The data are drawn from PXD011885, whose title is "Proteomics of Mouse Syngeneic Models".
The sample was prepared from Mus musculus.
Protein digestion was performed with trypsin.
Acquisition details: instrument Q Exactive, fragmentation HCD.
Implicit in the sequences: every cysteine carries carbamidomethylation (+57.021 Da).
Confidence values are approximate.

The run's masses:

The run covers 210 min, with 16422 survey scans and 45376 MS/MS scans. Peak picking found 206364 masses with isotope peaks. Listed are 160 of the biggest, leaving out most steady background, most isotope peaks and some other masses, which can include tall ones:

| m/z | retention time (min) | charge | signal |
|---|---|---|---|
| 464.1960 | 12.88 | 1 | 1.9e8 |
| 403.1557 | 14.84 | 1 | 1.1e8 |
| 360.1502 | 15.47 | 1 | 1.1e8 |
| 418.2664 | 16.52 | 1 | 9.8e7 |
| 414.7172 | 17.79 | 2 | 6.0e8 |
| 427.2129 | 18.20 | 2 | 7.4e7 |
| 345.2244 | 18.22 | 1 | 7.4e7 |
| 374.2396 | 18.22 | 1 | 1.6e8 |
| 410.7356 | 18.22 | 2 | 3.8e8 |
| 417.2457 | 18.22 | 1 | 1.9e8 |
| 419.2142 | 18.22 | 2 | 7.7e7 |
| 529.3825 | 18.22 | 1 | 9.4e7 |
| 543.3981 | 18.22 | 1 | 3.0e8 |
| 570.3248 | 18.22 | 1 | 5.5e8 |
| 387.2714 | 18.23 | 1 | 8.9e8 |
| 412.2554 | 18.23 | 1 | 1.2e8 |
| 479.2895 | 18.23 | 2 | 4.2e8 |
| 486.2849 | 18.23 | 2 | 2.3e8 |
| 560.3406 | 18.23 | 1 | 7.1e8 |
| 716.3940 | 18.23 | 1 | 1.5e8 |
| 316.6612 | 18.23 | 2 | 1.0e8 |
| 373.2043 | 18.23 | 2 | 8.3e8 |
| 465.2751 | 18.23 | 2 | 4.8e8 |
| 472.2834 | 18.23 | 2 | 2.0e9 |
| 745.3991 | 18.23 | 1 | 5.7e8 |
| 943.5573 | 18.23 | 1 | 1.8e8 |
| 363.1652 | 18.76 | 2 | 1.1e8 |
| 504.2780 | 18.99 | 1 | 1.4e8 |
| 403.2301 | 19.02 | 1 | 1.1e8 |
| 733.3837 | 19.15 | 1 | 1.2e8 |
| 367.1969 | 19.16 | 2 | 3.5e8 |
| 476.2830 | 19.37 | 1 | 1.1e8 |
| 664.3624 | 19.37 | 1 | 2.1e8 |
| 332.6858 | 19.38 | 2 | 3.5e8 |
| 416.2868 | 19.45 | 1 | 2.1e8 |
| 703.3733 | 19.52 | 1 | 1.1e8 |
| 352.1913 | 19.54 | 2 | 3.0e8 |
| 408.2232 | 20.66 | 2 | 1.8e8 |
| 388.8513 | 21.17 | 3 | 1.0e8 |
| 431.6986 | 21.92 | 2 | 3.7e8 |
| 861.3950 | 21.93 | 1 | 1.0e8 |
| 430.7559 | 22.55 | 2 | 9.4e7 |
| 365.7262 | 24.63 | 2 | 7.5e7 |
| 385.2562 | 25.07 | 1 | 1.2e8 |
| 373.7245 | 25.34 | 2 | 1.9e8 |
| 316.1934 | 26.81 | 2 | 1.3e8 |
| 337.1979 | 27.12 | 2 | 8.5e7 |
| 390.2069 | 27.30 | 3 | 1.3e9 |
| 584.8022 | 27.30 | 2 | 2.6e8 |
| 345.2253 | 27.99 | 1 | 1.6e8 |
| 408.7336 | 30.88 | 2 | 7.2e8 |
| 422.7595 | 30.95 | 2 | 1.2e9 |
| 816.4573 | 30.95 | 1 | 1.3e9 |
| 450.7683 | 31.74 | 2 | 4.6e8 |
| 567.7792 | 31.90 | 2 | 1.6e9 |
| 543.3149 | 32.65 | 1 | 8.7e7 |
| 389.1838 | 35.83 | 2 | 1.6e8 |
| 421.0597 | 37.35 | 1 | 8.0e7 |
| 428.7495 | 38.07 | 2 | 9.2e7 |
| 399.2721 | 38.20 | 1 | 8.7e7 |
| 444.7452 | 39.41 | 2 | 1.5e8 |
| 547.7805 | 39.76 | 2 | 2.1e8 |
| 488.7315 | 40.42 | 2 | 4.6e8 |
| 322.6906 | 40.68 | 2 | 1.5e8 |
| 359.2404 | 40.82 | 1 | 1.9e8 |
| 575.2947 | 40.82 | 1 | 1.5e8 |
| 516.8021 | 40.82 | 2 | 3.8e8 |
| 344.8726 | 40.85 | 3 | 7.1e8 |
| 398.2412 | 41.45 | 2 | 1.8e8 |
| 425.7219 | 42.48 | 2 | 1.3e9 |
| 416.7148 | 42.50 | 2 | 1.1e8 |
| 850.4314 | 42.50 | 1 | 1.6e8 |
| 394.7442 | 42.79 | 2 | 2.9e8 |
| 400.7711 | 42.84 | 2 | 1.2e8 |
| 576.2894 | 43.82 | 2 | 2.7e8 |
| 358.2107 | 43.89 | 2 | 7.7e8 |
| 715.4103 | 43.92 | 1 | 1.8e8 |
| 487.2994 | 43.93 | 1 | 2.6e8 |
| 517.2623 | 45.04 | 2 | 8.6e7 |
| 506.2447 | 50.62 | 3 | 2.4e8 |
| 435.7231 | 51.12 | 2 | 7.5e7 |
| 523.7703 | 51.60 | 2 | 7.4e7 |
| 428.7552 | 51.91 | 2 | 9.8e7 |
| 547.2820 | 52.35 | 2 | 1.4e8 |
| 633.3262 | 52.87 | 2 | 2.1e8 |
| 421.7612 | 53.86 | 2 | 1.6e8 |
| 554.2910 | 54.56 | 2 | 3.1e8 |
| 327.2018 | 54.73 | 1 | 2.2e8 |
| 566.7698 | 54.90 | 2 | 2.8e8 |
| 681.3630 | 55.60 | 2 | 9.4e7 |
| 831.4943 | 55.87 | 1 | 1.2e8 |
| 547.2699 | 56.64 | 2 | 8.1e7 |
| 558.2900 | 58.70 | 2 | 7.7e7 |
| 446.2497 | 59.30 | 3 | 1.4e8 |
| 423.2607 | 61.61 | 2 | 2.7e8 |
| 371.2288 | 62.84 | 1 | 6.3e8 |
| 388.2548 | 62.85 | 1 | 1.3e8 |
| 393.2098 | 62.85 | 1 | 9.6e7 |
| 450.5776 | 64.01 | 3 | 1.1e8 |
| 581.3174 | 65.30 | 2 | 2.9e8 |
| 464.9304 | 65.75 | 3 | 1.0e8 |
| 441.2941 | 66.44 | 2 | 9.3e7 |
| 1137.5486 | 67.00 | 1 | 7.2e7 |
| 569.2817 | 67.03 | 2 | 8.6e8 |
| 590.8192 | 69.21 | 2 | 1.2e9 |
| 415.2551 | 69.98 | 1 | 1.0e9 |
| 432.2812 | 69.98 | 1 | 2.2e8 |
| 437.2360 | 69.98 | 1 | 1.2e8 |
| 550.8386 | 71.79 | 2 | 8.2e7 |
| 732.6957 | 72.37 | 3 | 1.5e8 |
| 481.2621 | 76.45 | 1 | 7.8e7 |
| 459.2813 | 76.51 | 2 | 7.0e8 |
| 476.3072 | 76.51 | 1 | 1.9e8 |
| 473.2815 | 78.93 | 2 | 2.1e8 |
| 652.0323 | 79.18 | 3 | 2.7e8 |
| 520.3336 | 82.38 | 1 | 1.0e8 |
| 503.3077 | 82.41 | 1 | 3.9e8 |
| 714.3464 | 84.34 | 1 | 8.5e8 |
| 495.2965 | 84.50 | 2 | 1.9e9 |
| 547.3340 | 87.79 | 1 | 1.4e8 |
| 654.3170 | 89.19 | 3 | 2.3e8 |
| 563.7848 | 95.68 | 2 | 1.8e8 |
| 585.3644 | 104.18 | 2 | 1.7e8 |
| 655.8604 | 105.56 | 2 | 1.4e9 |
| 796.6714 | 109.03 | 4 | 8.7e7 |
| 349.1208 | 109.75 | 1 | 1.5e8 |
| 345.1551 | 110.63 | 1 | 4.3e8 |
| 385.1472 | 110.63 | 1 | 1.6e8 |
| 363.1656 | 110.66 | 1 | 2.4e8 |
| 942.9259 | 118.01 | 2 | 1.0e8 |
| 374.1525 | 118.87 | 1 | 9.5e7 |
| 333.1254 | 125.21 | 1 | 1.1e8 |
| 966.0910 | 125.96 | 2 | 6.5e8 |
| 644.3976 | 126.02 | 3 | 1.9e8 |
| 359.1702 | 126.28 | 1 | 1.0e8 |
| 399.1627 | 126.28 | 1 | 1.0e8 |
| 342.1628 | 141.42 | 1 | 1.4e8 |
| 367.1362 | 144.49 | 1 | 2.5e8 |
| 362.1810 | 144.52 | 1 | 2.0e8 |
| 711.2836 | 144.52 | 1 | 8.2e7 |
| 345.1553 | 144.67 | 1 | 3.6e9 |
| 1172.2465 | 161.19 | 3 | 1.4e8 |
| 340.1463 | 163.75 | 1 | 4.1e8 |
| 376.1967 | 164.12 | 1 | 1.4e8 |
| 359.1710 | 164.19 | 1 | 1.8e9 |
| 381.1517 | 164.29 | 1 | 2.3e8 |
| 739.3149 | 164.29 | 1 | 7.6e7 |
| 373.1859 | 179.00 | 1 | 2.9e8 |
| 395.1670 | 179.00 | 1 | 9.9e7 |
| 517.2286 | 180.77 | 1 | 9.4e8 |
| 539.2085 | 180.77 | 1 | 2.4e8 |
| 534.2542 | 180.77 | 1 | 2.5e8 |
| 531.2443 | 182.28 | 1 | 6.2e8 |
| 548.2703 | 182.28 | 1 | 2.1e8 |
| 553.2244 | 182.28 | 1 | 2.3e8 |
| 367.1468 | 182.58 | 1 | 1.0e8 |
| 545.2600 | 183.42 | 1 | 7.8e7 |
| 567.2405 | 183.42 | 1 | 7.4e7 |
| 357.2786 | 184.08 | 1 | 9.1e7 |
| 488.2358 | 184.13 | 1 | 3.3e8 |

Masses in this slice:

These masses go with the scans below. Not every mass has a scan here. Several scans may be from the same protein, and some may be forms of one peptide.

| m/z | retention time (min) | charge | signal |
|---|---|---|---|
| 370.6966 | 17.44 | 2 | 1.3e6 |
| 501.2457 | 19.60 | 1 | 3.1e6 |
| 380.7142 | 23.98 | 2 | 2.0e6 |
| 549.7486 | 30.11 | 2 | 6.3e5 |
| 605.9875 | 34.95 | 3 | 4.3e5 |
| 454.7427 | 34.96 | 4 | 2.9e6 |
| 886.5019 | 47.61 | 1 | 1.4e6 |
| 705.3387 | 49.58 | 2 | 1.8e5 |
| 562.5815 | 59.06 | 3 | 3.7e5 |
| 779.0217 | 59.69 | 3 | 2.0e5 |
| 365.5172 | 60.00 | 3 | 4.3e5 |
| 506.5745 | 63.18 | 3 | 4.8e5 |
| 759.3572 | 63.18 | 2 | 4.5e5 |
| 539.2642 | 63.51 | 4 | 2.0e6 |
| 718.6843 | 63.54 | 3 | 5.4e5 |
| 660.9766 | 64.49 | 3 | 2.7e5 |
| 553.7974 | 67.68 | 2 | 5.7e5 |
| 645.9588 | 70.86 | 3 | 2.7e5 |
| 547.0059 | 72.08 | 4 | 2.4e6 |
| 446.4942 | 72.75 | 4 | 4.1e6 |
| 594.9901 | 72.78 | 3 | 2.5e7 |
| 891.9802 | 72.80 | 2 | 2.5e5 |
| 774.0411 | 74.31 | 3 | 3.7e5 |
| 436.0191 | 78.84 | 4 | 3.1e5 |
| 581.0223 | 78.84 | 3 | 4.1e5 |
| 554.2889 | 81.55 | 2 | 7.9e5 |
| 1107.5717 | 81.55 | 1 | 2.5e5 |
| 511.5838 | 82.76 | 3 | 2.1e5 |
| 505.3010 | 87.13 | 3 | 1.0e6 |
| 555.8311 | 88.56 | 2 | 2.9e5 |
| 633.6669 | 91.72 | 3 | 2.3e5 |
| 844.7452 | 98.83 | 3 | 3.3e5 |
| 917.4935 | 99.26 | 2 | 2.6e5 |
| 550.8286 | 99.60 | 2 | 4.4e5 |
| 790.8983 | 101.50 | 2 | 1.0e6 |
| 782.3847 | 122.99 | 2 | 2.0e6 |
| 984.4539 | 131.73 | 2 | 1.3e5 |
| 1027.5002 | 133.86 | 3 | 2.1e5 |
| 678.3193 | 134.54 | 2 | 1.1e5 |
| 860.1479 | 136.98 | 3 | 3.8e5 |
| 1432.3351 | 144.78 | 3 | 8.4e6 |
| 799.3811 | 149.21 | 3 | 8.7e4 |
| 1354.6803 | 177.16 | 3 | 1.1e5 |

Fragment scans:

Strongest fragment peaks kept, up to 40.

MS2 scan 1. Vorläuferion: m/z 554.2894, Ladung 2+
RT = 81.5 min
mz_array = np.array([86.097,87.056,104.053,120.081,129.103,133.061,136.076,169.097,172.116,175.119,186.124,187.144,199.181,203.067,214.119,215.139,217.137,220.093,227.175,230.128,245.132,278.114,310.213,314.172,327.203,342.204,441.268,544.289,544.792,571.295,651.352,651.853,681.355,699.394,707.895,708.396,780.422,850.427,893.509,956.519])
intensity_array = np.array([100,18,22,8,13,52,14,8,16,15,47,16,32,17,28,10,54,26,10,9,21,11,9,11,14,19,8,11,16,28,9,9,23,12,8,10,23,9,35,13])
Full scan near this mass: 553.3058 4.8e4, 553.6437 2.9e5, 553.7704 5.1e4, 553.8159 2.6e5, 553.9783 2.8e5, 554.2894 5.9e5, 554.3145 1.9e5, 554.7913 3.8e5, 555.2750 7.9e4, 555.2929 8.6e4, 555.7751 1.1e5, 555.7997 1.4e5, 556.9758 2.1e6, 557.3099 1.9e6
Matched peaks:
133.06 → y1
220.09 → y2
227.18 → b2
342.20 → b3
441.27 → b4
203.07 → y2-NH3
199.18 → a2
314.17 → internal DVV
86.10 → immonium L/I
87.06 → immonium N
136.08 → immonium Y
Sequences that fit:
1. IIDVVYNASN - confident

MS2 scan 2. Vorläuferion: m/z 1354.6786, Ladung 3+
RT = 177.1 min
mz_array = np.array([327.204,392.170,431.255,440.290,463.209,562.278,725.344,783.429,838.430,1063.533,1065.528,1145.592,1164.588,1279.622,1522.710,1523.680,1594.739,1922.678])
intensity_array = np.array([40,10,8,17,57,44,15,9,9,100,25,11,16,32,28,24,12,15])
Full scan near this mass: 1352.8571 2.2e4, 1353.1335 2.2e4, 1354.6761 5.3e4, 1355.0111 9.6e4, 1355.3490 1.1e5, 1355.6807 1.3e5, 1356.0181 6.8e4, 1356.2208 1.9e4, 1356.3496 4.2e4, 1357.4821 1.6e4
Matched peaks:
392.17 → y3
463.21 → y4
562.28 → y5
725.34 → y6
838.43 → y7
1063.53 → y9
1164.59 → y10
1279.62 → y11
1522.71 → y13
327.20 → b3
440.29 → b4
783.43 → b7
Sequences that fit:
1. NLVLVDELDSLSPILFCQIADLANEDTPQLYVACGR - fairly confident

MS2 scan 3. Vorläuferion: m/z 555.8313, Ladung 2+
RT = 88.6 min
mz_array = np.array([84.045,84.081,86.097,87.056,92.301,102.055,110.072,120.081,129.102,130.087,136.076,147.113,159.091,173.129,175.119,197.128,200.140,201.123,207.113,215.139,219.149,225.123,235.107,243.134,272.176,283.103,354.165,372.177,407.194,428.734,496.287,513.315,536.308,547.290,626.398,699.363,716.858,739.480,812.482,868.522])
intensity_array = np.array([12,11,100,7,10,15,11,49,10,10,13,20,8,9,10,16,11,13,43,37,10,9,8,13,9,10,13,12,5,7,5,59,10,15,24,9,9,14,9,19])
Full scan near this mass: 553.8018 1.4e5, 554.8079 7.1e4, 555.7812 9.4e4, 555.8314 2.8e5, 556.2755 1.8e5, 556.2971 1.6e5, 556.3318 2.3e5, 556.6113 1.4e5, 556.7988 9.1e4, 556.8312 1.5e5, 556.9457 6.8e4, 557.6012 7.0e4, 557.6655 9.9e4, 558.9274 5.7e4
Matched peaks:
175.12 → y1
513.32 → y4
626.40 → y5
739.48 → y6
868.52 → y7
243.13 → b2
372.18 → b3
496.29 → y4-NH3
225.12 → b2-H2O
354.17 → b3-H2O
102.06 → a1
215.14 → a2
84.05 → immonium E-H2O
86.10 → immonium L/I
Sequences that fit:
1. EIEIIPLQR - confident

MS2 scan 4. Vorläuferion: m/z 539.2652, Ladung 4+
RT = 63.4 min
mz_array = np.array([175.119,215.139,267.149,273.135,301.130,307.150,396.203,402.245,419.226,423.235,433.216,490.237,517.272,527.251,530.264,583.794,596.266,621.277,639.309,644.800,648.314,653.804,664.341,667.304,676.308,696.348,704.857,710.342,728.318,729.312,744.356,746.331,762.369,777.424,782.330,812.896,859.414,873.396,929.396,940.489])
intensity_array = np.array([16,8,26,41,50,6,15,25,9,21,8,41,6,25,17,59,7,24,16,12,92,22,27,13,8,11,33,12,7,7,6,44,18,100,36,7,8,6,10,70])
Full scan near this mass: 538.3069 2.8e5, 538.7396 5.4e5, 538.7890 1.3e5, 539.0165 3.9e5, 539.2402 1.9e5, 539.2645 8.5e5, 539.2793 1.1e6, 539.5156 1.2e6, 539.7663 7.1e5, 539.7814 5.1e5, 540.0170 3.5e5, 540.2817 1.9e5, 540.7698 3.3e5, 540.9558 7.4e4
Matched peaks:
175.12 → y1
423.24 → y3
667.30 → y5
527.25 → y8++
583.79 → y9++
648.31 → y10++
704.86 → y11++
762.37 → y12++
812.90 → y13++
746.33 → b7
859.41 → b8
639.31 → y10-H2O++
696.35 → y11-NH3++
307.15 → b6-H2O++
728.32 → b7-H2O
215.14 → internal IT
Sequences that fit:
1. KGESQTDIEITREEDFTR - confident
Another precursor seems to contribute: HYLFDVQR (2+, m/z 539.28): b2 301.13, y3 402.25, y4 517.27, y5 664.34, b5 676.31, y6 777.42, y7 940.49

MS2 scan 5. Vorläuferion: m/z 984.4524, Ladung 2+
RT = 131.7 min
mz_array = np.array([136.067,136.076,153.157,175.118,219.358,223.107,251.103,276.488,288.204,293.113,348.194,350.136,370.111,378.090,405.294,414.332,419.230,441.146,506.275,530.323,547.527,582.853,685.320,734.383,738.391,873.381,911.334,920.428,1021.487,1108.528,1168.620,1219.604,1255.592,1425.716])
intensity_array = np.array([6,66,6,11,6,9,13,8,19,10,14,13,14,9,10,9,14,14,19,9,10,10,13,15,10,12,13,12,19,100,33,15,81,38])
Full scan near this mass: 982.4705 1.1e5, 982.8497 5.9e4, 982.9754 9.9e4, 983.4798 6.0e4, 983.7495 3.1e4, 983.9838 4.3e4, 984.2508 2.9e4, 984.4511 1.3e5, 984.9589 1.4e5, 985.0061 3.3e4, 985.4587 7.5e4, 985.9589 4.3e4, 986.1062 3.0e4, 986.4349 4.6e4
Matched peaks:
175.12 → y1
288.20 → y2
506.28 → y4
734.38 → y6
1021.49 → y9
1108.53 → y10
1255.59 → y11
1425.72 → y13
251.10 → b2
223.11 → a2
293.11 → internal YE
348.19 → internal LFS
350.14 → internal YEG
136.08 → immonium Y
Sequences that fit:
1. SYYEGLFSTADLDSMLR - fairly confident

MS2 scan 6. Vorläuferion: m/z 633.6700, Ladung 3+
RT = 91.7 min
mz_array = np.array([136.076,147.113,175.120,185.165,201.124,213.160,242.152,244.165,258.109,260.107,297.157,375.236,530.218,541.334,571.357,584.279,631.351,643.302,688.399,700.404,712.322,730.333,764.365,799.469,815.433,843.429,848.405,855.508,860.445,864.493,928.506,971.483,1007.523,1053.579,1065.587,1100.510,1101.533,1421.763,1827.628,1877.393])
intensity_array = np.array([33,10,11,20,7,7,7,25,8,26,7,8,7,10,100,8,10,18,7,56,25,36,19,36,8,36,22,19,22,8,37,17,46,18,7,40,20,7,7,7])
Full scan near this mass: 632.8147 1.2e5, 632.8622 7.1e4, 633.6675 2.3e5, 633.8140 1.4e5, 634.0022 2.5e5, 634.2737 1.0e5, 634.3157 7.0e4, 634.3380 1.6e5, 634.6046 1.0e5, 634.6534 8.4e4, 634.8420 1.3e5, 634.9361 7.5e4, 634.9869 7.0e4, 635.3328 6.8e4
Matched peaks:
175.12 → y1
375.24 → y3
571.36 → y5
700.40 → y6
799.47 → y7
928.51 → y8
530.22 → b4
643.30 → b5
730.33 → b6
843.43 → b7
971.48 → b8
1100.51 → b9
712.32 → b6-H2O
815.43 → a7
185.17 → internal VI-CO
201.12 → internal IS
213.16 → internal VI
242.15 → internal LQ
258.11 → internal QE
Sequences that fit:
1. DREEISLQEVEPVISR - confident

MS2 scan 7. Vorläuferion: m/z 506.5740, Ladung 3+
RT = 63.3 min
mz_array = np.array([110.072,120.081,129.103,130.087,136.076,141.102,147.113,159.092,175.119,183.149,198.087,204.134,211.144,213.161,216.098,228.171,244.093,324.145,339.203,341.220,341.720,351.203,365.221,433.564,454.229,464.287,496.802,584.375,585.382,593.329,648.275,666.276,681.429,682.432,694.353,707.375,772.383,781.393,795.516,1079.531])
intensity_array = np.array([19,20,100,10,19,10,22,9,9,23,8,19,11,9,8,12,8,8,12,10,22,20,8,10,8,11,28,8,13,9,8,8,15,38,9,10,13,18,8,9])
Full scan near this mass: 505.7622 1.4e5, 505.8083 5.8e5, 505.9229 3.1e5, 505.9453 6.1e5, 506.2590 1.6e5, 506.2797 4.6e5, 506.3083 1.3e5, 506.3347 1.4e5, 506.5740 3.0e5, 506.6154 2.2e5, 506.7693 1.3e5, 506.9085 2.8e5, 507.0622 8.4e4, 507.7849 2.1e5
Matched peaks:
147.11 → y1
365.22 → y3
593.33 → y5
781.39 → y7
129.10 → y1-H2O
130.09 → y1-NH3
648.28 → b6-H2O
110.07 → immonium H
120.08 → immonium F
Sequences that fit:
1. HPESNTAGMDIFAK - fairly confident

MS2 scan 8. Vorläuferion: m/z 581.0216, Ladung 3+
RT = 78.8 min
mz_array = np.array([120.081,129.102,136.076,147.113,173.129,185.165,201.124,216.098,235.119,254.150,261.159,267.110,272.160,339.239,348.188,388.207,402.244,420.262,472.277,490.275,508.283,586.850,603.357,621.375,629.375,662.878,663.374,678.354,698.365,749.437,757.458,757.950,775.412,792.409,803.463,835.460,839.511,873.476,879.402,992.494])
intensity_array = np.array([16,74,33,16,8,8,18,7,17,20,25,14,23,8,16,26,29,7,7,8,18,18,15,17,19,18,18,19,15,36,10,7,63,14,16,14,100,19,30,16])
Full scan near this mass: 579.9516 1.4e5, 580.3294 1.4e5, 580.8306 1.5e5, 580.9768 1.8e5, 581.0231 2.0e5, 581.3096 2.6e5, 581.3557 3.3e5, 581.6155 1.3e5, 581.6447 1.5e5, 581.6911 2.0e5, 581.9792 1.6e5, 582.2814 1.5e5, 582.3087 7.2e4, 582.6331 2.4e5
Matched peaks:
629.38 → y5
839.51 → y7
420.26 → y7++
586.85 → y10++
402.24 → b7++
Sequences that fit:
1. VKEVLPHVPLNVIQR - fairly confident
Another precursor seems to contribute: VHGLTLQISEDSLSNK (3+, m/z 580.98): y1 147.11, y2 261.16, y3 348.19, b6 621.38, b7 749.44, y8 879.40, y9 992.49

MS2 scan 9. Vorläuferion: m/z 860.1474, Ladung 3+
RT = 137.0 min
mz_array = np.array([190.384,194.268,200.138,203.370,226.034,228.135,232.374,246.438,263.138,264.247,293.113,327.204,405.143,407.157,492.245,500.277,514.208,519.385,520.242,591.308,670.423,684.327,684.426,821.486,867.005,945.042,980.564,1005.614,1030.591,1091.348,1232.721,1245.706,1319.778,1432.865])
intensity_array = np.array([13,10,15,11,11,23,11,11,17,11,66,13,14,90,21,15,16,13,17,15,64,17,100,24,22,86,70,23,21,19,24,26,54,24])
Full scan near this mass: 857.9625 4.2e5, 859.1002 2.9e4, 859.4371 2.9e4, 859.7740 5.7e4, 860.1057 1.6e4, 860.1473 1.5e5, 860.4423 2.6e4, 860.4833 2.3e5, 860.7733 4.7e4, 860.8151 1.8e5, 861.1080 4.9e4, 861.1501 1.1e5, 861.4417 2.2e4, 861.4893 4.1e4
Matched peaks:
684.43 → y6
821.49 → y7
1005.61 → y9
1232.72 → y11
1319.78 → y12
1432.87 → y13
867.01 → y17++
945.04 → y19++
980.56 → y20++
293.11 → b2
407.16 → b3
520.24 → b4
492.25 → a4
200.14 → internal NL-CO
228.14 → internal NL
327.20 → internal NLV
Sequences that fit:
1. YENLVAGVSGGVLSNLALHPLDLVK - confident

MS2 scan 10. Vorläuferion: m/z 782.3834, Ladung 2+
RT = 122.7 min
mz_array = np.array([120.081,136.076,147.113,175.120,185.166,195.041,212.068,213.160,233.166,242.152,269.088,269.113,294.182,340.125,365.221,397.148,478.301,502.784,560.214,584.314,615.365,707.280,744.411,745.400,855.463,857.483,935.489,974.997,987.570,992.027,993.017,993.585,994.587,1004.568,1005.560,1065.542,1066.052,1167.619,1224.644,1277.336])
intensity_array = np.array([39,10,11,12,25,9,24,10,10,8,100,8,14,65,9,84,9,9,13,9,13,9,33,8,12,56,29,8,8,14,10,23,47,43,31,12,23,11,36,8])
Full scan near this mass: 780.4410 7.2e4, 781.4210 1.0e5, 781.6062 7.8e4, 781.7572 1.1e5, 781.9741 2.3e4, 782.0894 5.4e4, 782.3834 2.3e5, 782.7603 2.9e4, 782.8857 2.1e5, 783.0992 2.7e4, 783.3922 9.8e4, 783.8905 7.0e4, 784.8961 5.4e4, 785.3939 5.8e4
Matched peaks:
147.11 → y1
294.18 → y2
365.22 → y3
478.30 → y4
615.37 → y5
744.41 → y6
857.48 → y7
1004.57 → y8
502.78 → y8++
1167.62 → y9
584.31 → y9++
1224.64 → y10
212.07 → b2
269.09 → b3
340.13 → b4
397.15 → b5
560.21 → b6
707.28 → b7
195.04 → b2-NH3
120.08 → immonium F
136.08 → immonium Y
Sequences that fit:
1. NN(-nh3)GAGYFLEHLAFK - doubtful
2. N(-nh3)NGAGYFLEHLAFK - doubtful
The peaks do not settle the modification site.

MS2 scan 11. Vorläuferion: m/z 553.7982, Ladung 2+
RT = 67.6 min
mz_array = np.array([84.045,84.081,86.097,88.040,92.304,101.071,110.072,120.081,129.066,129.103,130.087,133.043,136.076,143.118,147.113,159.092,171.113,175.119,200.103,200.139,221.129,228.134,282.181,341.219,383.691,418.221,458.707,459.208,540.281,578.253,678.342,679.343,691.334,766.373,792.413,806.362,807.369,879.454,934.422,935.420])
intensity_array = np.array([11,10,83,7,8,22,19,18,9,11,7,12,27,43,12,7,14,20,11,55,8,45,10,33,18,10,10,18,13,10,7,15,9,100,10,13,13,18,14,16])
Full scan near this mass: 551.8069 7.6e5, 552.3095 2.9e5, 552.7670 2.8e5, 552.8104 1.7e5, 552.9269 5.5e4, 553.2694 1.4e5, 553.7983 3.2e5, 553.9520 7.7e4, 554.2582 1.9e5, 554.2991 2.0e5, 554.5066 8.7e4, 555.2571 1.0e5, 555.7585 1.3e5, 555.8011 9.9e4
Matched peaks:
175.12 → y1
540.28 → y4
766.37 → y6
383.69 → y6++
879.45 → y7
228.13 → b2
341.22 → b3
200.14 → a2
84.05 → immonium E-H2O
86.10 → immonium L/I
136.08 → immonium Y
Sequences that fit:
1. NLLPETTYR - fairly confident
Another precursor seems to contribute: AVQDLCGWR (2+, m/z 552.77): b2 171.11, y3 418.22, y4 578.25, y5 691.33, y6 806.36, y7 934.42

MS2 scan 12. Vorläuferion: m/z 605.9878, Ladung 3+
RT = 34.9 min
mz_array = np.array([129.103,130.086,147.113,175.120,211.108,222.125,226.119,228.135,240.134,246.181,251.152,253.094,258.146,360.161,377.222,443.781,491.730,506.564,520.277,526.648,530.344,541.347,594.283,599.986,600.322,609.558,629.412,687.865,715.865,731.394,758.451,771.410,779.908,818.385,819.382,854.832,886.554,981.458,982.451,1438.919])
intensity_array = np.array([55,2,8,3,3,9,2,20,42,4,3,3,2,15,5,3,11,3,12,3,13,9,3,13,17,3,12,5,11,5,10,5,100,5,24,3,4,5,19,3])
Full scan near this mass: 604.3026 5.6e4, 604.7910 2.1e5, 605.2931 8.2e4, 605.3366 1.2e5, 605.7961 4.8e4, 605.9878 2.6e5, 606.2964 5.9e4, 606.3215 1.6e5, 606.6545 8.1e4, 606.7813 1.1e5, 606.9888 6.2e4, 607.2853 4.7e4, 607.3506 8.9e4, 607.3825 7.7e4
Matched peaks:
147.11 → y1
530.34 → y5
629.41 → y6
758.45 → y7
886.55 → y8
443.78 → y8++
687.87 → y12++
731.39 → y13++
779.91 → y14++
520.28 → y14+++
258.15 → b2
594.28 → b10++
129.10 → y1-H2O
130.09 → y1-NH3
240.13 → b2-H2O
599.99 → p-H2O+++
600.32 → p-NH3+++
228.14 → internal GGL
Sequences that fit:
1. EKPSTEEEKEVGGLRK - confident

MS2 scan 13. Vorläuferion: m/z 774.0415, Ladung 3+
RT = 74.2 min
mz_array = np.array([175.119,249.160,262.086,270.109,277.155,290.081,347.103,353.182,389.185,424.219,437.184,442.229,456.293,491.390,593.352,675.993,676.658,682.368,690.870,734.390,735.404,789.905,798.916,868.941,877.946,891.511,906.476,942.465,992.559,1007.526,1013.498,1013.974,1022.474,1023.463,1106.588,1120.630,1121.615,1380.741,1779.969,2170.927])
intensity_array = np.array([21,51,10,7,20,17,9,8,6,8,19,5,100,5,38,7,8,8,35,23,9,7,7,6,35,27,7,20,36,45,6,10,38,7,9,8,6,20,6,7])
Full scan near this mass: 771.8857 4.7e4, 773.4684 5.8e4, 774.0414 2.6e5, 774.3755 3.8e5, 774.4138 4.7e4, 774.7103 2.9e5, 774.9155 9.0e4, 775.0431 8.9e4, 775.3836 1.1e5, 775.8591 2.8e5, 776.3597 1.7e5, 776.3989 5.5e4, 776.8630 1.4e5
Matched peaks:
175.12 → y1
456.29 → y4
593.35 → y5
891.51 → y8
992.56 → y9
1120.63 → y10
1380.74 → y12
690.87 → y12++
734.39 → y13++
798.92 → y14++
877.95 → y16++
942.47 → y17++
1022.47 → y18++
277.16 → b2
437.18 → b3
682.37 → y12-NH3++
789.91 → y14-H2O++
868.94 → y16-H2O++
1013.97 → y18-NH3++
249.16 → a2
262.09 → internal CE-CO
290.08 → internal CE
347.10 → internal CEG
389.19 → internal PYQ
Sequences that fit:
1. YLCEGTESPYQTGQLHPAIR - confident

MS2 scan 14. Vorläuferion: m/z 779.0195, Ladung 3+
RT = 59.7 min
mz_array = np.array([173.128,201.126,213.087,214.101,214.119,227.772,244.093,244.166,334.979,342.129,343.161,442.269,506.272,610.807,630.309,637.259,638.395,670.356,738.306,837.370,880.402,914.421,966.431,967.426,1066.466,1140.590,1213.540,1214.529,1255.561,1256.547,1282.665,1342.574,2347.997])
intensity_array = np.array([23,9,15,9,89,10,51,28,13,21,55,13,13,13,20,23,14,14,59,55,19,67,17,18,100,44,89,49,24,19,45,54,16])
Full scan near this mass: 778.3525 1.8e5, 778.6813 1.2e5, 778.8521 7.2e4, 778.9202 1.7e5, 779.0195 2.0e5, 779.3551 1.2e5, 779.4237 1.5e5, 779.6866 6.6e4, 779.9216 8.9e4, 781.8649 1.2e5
Matched peaks:
637.26 → y5
738.31 → y6
837.37 → y7
966.43 → y8
442.27 → b4
914.42 → b9
1255.56 → b12
244.09 → internal EGG
342.13 → internal PDE
967.43 → y8 isotope
Sequences that fit:
1. KAIEDEGGNPDEIEVTSECNK selected as M+1 - fairly confident

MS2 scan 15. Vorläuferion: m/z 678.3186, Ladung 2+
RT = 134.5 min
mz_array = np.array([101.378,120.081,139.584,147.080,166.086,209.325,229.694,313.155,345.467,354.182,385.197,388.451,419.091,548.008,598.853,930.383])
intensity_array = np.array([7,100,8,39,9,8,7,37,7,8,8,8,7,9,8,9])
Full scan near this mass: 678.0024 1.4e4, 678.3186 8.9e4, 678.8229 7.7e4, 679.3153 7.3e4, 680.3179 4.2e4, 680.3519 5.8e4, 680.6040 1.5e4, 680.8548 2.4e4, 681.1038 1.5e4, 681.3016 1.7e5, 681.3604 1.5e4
Matched peaks:
166.09 → y1
313.16 → y2
930.38 → b10
120.08 → immonium F
Sequences that fit:
1. EQAEVGGMGALFF - fairly confident

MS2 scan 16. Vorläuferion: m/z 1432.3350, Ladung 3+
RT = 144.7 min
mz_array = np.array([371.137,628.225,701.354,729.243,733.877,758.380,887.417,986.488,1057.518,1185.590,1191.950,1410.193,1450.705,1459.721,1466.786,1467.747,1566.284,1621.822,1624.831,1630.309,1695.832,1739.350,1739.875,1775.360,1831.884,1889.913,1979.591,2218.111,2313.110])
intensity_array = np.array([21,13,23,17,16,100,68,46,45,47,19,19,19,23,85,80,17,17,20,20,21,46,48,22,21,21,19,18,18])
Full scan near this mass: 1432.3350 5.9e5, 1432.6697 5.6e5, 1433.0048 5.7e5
Matched peaks:
701.35 → y6
758.38 → y7
887.42 → y8
986.49 → y9
1057.52 → y10
1185.59 → y11
1466.79 → y14
733.88 → y14++
1624.83 → y16
1410.19 → y26++
1459.72 → y27++
1566.28 → y29++
1630.31 → y30++
1695.83 → y31++
1739.35 → y32++
1450.71 → y27-H2O++
1621.82 → y30-NH3++
371.14 → b3-H2O
729.24 → b6-H2O
Sequences that fit:
1. EMQENDASMQNVVFDYLHATAFQ(deam)GTPLAQAVEGPSENVR - leaning

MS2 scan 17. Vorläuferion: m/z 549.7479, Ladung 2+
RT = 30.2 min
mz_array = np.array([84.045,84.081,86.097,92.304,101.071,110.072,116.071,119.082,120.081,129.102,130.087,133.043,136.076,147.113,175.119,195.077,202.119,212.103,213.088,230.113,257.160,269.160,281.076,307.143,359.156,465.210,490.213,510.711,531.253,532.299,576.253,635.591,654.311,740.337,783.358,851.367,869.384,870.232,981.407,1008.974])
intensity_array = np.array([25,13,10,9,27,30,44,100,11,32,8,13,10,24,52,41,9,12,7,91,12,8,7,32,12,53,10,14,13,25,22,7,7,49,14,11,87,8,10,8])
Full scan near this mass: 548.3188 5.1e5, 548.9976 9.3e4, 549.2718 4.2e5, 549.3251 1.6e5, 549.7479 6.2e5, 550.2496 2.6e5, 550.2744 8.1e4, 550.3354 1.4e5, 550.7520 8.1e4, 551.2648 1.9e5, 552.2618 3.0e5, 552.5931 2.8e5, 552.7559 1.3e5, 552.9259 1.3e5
Matched peaks:
147.11 → y1
307.14 → y2
465.21 → y4
740.34 → y6
869.38 → y7
230.11 → b2
359.16 → b3
129.10 → y1-H2O
130.09 → y1-NH3
851.37 → y7-H2O
490.21 → y8-H2O++
212.10 → b2-H2O
213.09 → b2-NH3
202.12 → a2
84.05 → immonium E-H2O
84.08 → immonium K-NH3
101.07 → immonium Q
120.08 → immonium F
133.04 → immonium C(cam)
Sequences that fit:
1. TQEFQSACK - confident

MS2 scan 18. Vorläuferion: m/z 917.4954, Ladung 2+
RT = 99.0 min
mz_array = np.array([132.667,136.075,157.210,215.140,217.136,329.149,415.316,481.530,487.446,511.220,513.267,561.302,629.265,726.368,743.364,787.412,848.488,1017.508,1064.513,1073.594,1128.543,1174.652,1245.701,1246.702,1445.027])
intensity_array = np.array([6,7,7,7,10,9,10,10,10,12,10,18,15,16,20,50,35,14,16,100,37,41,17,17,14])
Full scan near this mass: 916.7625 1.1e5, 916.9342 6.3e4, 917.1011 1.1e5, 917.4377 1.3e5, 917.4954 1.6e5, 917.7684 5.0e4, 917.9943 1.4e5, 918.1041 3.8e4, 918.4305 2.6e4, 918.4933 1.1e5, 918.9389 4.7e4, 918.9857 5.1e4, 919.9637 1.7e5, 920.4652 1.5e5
Matched peaks:
848.49 → y8
1073.59 → y10
1174.65 → y11
1245.70 → y12
743.36 → b8-H2O
217.14 → a2
215.14 → internal LT
513.27 → internal PSSGLA
1246.70 → y12 isotope
Sequences that fit:
1. FPSSGLATPQPTALTFAK - tentative

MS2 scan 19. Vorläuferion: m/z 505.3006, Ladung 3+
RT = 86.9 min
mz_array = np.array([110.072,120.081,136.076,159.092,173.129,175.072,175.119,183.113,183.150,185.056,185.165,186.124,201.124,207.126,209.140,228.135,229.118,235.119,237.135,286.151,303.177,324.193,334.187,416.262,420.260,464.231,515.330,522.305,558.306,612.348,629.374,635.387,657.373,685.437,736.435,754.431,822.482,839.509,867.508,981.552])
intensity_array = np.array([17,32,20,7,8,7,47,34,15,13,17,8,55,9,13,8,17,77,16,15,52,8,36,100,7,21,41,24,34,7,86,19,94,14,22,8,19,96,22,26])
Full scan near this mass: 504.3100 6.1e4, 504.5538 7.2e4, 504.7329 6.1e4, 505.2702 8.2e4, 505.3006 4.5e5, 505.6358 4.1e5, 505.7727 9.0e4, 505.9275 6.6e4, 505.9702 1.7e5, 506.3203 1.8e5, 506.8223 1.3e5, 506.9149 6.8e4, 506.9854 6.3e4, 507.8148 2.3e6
Compared with scan 8, the neutral mass is about 227.16 Da lighter. Shared peaks include scan 8's y5, y7 and y7++.
Matched peaks:
175.12 → y1
303.18 → y2
416.26 → y3
515.33 → y4
629.37 → y5
839.51 → y7
420.26 → y7++
229.12 → b2
286.15 → y2-NH3
612.35 → y5-NH3
822.48 → y7-NH3
324.19 → b3-H2O
558.31 → b5-H2O
657.37 → b6-H2O
754.43 → b7-H2O
867.51 → b8-H2O
981.55 → b9-H2O
201.12 → a2
207.13 → internal PH-CO
209.14 → internal HV-CO
228.14 → internal LN
235.12 → internal PH
237.14 → internal HV
334.19 → internal PHV
110.07 → immonium H
Sequences that fit:
1. EVLPHVPLNVIQR - confident

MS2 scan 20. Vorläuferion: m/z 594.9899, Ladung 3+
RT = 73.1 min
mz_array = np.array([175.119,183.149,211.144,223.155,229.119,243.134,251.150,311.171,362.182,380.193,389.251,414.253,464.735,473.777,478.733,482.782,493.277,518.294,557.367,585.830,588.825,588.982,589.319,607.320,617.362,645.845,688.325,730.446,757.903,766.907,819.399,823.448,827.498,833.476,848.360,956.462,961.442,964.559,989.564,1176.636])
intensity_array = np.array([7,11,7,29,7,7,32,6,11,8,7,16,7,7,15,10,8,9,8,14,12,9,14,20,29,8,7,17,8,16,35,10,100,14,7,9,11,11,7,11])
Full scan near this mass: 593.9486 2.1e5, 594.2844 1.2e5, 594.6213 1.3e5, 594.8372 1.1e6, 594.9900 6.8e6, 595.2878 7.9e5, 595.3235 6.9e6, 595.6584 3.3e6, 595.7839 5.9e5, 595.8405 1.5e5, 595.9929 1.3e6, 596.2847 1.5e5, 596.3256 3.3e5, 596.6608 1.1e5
Matched peaks:
175.12 → y1
389.25 → y3
518.29 → y4
617.36 → y5
730.45 → y6
827.50 → y7
414.25 → y7++
964.56 → y8
482.78 → y8++
1176.64 → y10
588.83 → y10++
645.85 → y11++
766.91 → y13++
823.45 → y14++
251.15 → b2
380.19 → b3
493.28 → b4
607.32 → b5
819.40 → b7
956.46 → b8
478.73 → b8++
473.78 → y8-H2O++
757.90 → y13-H2O++
362.18 → b3-H2O
223.16 → a2
588.98 → p-H2O+++
183.15 → internal PI-CO
211.14 → internal PI
229.12 → internal VE
243.13 → internal LE
589.32 → p-H2O+++ isotope
Sequences that fit:
1. HLEINPDHPIVETLR - confident

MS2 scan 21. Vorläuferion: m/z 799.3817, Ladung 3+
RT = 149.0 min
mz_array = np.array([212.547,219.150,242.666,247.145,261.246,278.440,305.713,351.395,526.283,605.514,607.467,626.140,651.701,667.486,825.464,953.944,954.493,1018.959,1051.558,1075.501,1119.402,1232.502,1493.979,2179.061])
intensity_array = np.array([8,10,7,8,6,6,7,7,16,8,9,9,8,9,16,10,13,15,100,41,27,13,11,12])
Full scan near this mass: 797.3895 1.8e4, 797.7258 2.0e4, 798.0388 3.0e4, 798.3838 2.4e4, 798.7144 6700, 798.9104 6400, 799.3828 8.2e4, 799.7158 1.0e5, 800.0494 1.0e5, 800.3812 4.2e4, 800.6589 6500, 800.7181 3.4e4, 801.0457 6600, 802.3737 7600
Matched peaks:
825.46 → y6
1051.56 → y8
526.28 → y8++
1018.96 → y16++
1075.50 → y17++
247.15 → b2
1119.40 → b9
1232.50 → b10
219.15 → a2
Sequences that fit:
1. VFIMDSCDELIPEYLNFIR, carrying a sodium ion in place of a proton (+21.982 Da) at an undetermined site - tentative

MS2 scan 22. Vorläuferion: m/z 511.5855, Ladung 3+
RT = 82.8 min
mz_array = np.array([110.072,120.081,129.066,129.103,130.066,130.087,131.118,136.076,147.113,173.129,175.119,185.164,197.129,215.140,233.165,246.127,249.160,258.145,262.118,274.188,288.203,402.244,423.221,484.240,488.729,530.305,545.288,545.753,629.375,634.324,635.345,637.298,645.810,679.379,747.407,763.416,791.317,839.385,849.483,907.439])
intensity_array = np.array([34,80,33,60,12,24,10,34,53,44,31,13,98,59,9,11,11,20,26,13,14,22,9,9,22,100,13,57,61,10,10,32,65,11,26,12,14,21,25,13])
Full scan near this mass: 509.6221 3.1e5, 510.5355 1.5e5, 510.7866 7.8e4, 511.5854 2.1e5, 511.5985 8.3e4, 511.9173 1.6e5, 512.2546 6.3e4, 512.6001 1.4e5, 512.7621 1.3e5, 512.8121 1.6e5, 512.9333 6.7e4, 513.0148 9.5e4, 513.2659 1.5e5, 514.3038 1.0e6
Matched peaks:
147.11 → y1
423.22 → y3
839.39 → y6
488.73 → y7++
545.75 → y8++
645.81 → y10++
129.10 → y1-H2O
130.09 → y1-NH3
258.15 → y2-H2O
130.07 → y2-NH3++
637.30 → y10-NH3++
215.14 → a2
110.07 → immonium H
120.08 → immonium F
Sequences that fit:
1. EISLNHEWTFEK - confident

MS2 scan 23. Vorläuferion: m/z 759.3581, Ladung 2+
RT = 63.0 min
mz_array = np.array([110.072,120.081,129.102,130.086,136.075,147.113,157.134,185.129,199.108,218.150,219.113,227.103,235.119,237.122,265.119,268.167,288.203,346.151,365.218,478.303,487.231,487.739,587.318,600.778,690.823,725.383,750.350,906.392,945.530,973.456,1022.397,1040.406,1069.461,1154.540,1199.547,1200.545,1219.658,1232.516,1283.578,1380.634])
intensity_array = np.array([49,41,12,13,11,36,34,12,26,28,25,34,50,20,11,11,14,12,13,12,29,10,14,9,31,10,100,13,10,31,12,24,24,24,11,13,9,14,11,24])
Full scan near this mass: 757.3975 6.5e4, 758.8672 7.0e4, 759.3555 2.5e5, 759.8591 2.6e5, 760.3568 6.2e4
Matched peaks:
147.11 → y1
218.15 → y2
365.22 → y3
478.30 → y4
1154.54 → y11
1283.58 → y12
1380.63 → y13
690.82 → y13++
235.12 → b2
1040.41 → b10
129.10 → y1-H2O
130.09 → y1-NH3
346.15 → b3-H2O
1022.40 → b10-H2O
750.35 → p-H2O++
199.11 → internal PE-CO
219.11 → internal FA
227.10 → internal PE
110.07 → immonium H
120.08 → immonium F
Sequences that fit:
1. HPESNTAGMDIFAK - confident

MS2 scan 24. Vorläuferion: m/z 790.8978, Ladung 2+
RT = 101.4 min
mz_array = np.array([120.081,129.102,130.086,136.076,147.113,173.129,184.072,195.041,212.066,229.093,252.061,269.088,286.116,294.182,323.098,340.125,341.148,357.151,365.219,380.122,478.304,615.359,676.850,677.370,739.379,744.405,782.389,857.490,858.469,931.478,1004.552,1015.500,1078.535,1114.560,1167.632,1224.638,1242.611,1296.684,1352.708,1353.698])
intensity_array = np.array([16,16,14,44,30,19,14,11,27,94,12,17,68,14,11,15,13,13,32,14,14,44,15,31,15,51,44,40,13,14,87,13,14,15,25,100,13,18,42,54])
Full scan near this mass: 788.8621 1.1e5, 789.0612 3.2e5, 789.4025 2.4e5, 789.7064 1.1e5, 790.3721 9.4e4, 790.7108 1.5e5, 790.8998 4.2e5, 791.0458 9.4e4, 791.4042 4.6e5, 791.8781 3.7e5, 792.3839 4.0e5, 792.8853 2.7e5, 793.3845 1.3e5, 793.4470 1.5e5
Matched peaks:
147.11 → y1
294.18 → y2
365.22 → y3
478.30 → y4
615.36 → y5
744.41 → y6
857.49 → y7
1004.55 → y8
1167.63 → y9
1224.64 → y10
1352.71 → y12
676.85 → y12++
229.09 → b2
286.12 → b3
357.15 → b4
129.10 → y1-H2O
130.09 → y1-NH3
212.07 → b2-NH3
269.09 → b3-NH3
340.13 → b4-NH3
782.39 → p-NH3++
120.08 → immonium F
136.08 → immonium Y
Sequences that fit:
1. NNGAGYFLEHLAFK - confident

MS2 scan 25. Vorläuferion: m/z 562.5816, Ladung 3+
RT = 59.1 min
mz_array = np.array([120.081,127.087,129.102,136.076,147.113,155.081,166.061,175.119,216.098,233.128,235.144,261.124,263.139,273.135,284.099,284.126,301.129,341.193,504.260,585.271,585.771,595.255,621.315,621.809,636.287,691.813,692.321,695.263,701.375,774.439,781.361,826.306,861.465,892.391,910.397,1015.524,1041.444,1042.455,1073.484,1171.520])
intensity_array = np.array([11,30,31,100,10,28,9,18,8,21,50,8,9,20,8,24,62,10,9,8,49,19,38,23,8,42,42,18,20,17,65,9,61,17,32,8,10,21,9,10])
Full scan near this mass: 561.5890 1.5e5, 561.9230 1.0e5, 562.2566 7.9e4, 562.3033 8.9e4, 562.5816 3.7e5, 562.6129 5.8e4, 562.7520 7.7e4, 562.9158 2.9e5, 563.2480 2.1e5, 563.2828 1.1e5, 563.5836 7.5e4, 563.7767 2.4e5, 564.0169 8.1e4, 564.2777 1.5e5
Matched peaks:
147.11 → y1
341.19 → y3
504.26 → y4
781.36 → y7
910.40 → y8
1073.48 → y9
585.77 → y10++
636.29 → y11++
155.08 → b2
284.13 → b3
129.10 → y1-H2O
892.39 → y8-H2O
595.26 → b6-H2O
127.09 → a2
233.13 → internal PY-CO
261.12 → internal PY
273.14 → internal YH-CO
301.13 → internal YH
136.08 → immonium Y
Sequences that fit:
1. GPEMTPYEGGYYHGK - confident

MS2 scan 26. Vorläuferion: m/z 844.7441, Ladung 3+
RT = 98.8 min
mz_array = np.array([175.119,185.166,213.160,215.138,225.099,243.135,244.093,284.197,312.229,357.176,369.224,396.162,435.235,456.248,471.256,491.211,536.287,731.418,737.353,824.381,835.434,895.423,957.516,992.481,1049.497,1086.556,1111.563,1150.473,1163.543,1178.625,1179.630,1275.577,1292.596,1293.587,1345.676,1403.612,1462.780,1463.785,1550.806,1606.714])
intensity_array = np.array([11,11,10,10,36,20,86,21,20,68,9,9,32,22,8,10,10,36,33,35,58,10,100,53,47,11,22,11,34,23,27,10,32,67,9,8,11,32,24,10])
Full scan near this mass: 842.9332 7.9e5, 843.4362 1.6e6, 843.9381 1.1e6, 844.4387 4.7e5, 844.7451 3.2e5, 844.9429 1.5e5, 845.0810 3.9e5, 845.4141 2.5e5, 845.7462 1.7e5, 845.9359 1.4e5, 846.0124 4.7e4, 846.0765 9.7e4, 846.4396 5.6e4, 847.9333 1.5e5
Matched peaks:
175.12 → y1
435.24 → y3
536.29 → y4
737.35 → y6
824.38 → y7
895.42 → y8
992.48 → y9
1049.50 → y10
1163.54 → y11
1292.60 → y12
1606.71 → y14
244.09 → b2
357.18 → b3
456.25 → b4
1275.58 → y12-NH3
1403.61 → y13-NH3
185.17 → internal LV-CO
213.16 → internal LV
471.26 → internal TQLQ
Sequences that fit:
1. DQLVTQLQWQENGPASSNTPYR - confident

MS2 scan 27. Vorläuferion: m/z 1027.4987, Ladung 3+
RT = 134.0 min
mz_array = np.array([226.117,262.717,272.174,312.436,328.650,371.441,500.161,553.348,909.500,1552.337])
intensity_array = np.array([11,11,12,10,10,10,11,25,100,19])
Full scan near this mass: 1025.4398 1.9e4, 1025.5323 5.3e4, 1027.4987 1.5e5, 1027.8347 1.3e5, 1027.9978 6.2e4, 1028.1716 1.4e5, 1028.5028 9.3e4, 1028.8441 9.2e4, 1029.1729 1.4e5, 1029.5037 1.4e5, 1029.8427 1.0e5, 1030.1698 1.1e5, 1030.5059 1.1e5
Matched peaks:
272.17 → y2
553.35 → y5
909.50 → y8
226.12 → internal PQ
Sequences that fit:
1. NDIGTSGYSQEVVCYTLGNIPQMPLAPR - tentative

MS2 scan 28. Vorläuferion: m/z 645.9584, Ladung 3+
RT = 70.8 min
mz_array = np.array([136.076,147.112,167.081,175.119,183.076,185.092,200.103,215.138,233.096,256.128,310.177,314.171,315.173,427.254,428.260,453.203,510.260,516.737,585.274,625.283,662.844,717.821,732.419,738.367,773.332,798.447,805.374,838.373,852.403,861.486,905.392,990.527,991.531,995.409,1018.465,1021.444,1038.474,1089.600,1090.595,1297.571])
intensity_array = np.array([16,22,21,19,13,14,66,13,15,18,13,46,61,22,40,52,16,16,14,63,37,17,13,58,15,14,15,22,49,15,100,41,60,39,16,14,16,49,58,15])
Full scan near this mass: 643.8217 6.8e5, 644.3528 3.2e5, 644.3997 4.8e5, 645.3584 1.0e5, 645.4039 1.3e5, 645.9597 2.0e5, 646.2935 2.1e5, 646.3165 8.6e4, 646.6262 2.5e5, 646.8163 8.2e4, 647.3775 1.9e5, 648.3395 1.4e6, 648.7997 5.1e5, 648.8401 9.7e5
Matched peaks:
147.11 → y1
310.18 → y2
510.26 → y4
625.28 → y5
738.37 → y6
852.40 → y7
1038.47 → y9
1297.57 → y11
717.82 → y12++
1021.44 → y9-NH3
773.33 → y13-NH3++
995.41 → b8-H2O
233.10 → a2
136.08 → immonium Y
Sequences that fit:
1. EMIQHCVDANIDEAYK - confident

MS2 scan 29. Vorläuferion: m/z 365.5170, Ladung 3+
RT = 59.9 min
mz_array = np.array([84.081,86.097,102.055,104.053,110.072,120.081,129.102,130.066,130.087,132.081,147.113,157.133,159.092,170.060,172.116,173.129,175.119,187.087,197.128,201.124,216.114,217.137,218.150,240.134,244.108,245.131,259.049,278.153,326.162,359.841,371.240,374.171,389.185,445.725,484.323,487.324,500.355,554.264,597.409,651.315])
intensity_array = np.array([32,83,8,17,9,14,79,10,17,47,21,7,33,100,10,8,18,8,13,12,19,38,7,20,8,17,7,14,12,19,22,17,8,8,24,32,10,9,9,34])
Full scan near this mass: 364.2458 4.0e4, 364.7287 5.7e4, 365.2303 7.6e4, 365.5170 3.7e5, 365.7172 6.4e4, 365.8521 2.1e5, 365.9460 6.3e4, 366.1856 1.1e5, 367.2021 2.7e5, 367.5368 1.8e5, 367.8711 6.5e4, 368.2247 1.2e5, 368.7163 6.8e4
Matched peaks:
147.11 → y1
278.15 → y2
554.26 → y4
651.32 → y5
326.16 → y5++
129.10 → y1-H2O
130.09 → y1-NH3
389.19 → y3-H2O
445.73 → y7-H2O++
359.84 → p-NH3+++
374.17 → internal PFE
84.08 → immonium K-NH3
102.06 → immonium E
104.05 → immonium M
120.08 → immonium F
159.09 → immonium W
Sequences that fit:
1. WEKPFEMK - confident

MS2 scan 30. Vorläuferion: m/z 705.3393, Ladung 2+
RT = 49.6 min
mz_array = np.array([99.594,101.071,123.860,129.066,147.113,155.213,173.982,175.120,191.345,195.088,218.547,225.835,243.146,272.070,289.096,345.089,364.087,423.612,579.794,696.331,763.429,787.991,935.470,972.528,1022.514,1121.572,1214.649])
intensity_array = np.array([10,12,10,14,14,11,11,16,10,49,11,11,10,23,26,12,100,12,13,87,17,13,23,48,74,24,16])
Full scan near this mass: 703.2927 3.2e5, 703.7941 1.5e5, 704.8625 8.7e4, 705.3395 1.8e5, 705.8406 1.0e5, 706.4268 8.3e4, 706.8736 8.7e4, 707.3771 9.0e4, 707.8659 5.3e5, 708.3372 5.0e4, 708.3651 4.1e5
Matched peaks:
175.12 → y1
763.43 → y7
935.47 → y9
1022.51 → y10
1121.57 → y11
289.10 → b2
272.07 → b2-NH3
101.07 → a1
696.33 → p-H2O++
Sequences that fit:
1. QCVSGDSSTVTLR - fairly confident

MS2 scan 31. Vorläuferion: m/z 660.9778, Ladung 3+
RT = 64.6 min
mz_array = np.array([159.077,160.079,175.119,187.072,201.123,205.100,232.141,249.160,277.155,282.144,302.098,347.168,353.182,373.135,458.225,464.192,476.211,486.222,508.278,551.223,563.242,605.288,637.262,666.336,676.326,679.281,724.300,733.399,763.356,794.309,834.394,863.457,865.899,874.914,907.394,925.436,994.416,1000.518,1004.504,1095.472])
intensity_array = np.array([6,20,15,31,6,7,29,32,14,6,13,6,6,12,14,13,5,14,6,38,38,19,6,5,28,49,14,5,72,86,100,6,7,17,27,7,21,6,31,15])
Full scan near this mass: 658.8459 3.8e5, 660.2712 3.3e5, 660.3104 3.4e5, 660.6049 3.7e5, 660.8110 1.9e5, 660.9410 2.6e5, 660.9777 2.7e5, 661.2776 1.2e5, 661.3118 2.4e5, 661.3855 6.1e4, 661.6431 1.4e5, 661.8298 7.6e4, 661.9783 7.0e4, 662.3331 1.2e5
Matched peaks:
508.28 → y4
863.46 → y8
1000.52 → y9
666.34 → y12++
874.91 → y16++
925.44 → y17++
676.33 → y6-NH3
865.90 → y16-H2O++
205.10 → a2
Sequences that fit:
1. MTSGSWTETHAVNAPTYK - fairly confident
Another precursor seems to contribute: ADEGLASLSEDGR (2+, m/z 660.31): y1 175.12, b2 187.07, y2 232.14, y3 347.17, b4 373.14, y4 476.21, b5 486.22, y5 563.24, y7 763.36, y8 834.39, y10 1004.50

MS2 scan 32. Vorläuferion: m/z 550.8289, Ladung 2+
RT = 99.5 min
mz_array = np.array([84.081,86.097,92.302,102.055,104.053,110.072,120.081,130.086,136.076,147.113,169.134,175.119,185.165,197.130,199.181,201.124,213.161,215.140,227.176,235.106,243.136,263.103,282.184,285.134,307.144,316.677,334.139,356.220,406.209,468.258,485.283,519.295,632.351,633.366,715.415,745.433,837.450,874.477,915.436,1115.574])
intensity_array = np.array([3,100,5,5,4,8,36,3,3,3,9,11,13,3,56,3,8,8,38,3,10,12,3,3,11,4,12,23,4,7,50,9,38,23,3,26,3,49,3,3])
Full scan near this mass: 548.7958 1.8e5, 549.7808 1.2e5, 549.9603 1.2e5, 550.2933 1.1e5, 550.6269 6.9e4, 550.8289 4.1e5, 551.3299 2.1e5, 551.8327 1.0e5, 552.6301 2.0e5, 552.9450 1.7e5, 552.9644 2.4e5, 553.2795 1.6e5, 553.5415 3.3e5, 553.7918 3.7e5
Matched peaks:
175.12 → y1
485.28 → y4
632.35 → y5
316.68 → y5++
745.43 → y6
874.48 → y7
227.18 → b2
356.22 → b3
468.26 → y4-NH3
199.18 → a2
169.13 → internal PV-CO
197.13 → internal PV
215.14 → internal LE-CO
243.14 → internal LE
86.10 → immonium L/I
102.06 → immonium E
120.08 → immonium F
Sequences that fit:
1. LLELFPVNR - confident

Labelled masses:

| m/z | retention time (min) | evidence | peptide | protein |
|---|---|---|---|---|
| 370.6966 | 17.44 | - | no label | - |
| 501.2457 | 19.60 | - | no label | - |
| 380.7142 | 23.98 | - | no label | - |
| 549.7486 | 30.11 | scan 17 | TQEFQSACK | Stx5 |
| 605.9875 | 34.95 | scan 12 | EKPSTEEEKEVGGLRK | Slc39a7 |
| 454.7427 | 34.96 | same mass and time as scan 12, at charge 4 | EKPSTEEEKEVGGLRK | Slc39a7 |
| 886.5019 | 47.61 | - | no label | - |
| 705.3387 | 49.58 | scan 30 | QCVSGDSSTVTLR | Cars2 |
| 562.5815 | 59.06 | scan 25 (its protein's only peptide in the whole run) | GPEMTPYEGGYYHGK | Ube2j2 (rests on one peptide) |
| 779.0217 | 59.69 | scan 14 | KAIEDEGGNPDEIEVTSECNK selected as M+1 | Safb |
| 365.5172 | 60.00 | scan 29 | WEKPFEMK | SERPINA1 of Bos taurus, a contaminant |
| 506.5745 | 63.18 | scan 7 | HPESNTAGMDIFAK | Clic4 |
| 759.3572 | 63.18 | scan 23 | HPESNTAGMDIFAK | Clic4 |
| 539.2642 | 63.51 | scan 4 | KGESQTDIEITREEDFTR | Cct3 |
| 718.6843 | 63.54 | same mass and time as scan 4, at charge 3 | KGESQTDIEITREEDFTR | Cct3 |
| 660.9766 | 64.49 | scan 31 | MTSGSWTETHAVNAPTYK | Ptprk |
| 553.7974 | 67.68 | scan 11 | NLLPETTYR | Fndc3b |
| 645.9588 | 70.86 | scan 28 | EMIQHCVDANIDEAYK | Rfc2 |
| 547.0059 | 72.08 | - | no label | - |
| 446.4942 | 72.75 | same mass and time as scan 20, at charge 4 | HLEINPDHPIVETLR | Hsp90ab1 |
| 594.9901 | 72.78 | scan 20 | HLEINPDHPIVETLR | Hsp90ab1 |
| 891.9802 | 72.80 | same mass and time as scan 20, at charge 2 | HLEINPDHPIVETLR | Hsp90ab1 |
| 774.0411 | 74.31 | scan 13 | YLCEGTESPYQTGQLHPAIR | Ptprk |
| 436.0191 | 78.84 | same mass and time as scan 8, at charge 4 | VKEVLPHVPLNVIQR | Aup1 |
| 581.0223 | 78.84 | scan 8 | VKEVLPHVPLNVIQR | Aup1 |
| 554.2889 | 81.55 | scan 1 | IIDVVYNASN | Rps8 |
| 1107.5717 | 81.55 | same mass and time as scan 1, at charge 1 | IIDVVYNASN | Rps8 |
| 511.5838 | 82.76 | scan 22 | EISLNHEWTFEK | Lrrc8d |
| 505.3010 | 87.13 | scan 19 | EVLPHVPLNVIQR | Aup1 |
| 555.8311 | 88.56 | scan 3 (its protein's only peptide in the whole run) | EIEIIPLQR | Impa1 (rests on one peptide) |
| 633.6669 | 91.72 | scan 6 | DREEISLQEVEPVISR | Tor2a |
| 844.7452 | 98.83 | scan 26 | DQLVTQLQWQENGPASSNTPYR | Preb |
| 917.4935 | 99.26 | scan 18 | FPSSGLATPQPTALTFAK (uncertain) | Aup1, if the peptide is right |
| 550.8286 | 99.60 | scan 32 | LLELFPVNR | Bzw2 |
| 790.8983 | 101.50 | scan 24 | NNGAGYFLEHLAFK | Uqcrc1 |
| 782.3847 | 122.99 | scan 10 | NN(-nh3)GAGYFLEHLAFK (only a guess) | Uqcrc1, if the peptide is right |
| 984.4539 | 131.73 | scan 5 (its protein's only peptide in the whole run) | SYYEGLFSTADLDSMLR | Riox1 (rests on one peptide) |
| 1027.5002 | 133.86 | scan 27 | NDIGTSGYSQEVVCYTLGNIPQMPLAPR (uncertain) | Fndc3b, if the peptide is right |
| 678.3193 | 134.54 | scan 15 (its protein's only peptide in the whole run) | EQAEVGGMGALFF | Sec61a2 (rests on one peptide) |
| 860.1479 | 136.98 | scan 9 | YENLVAGVSGGVLSNLALHPLDLVK | Slc25a32 |
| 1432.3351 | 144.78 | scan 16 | EMQENDASMQNVVFDYLHATAFQ(deam)GTPLAQAVEGPSENVR (uncertain) | Uqcrc1, if the peptide is right |
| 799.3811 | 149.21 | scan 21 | VFIMDSCDELIPEYLNFIR, carrying a sodium ion in place of a proton (+21.982 Da) at an undetermined site (only a guess) | Hsp90ab1, if the peptide is right |
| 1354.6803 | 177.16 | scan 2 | NLVLVDELDSLSPILFCQIADLANEDTPQLYVACGR | Sf3b3 |

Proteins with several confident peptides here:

- Scans 8 and 19: 2 peptides of Lipid droplet-regulating VLDL assembly factor AUP1 (Aup1, P70295). These scans cover residues 304-318 of its 410 residues. Scan 18 may belong here too.
- Scans 13 and 31: 2 peptides of Receptor-type tyrosine-protein phosphatase kappa (Ptprk, P35822). These scans cover residues 331-348 and 861-880 of its 1457 residues.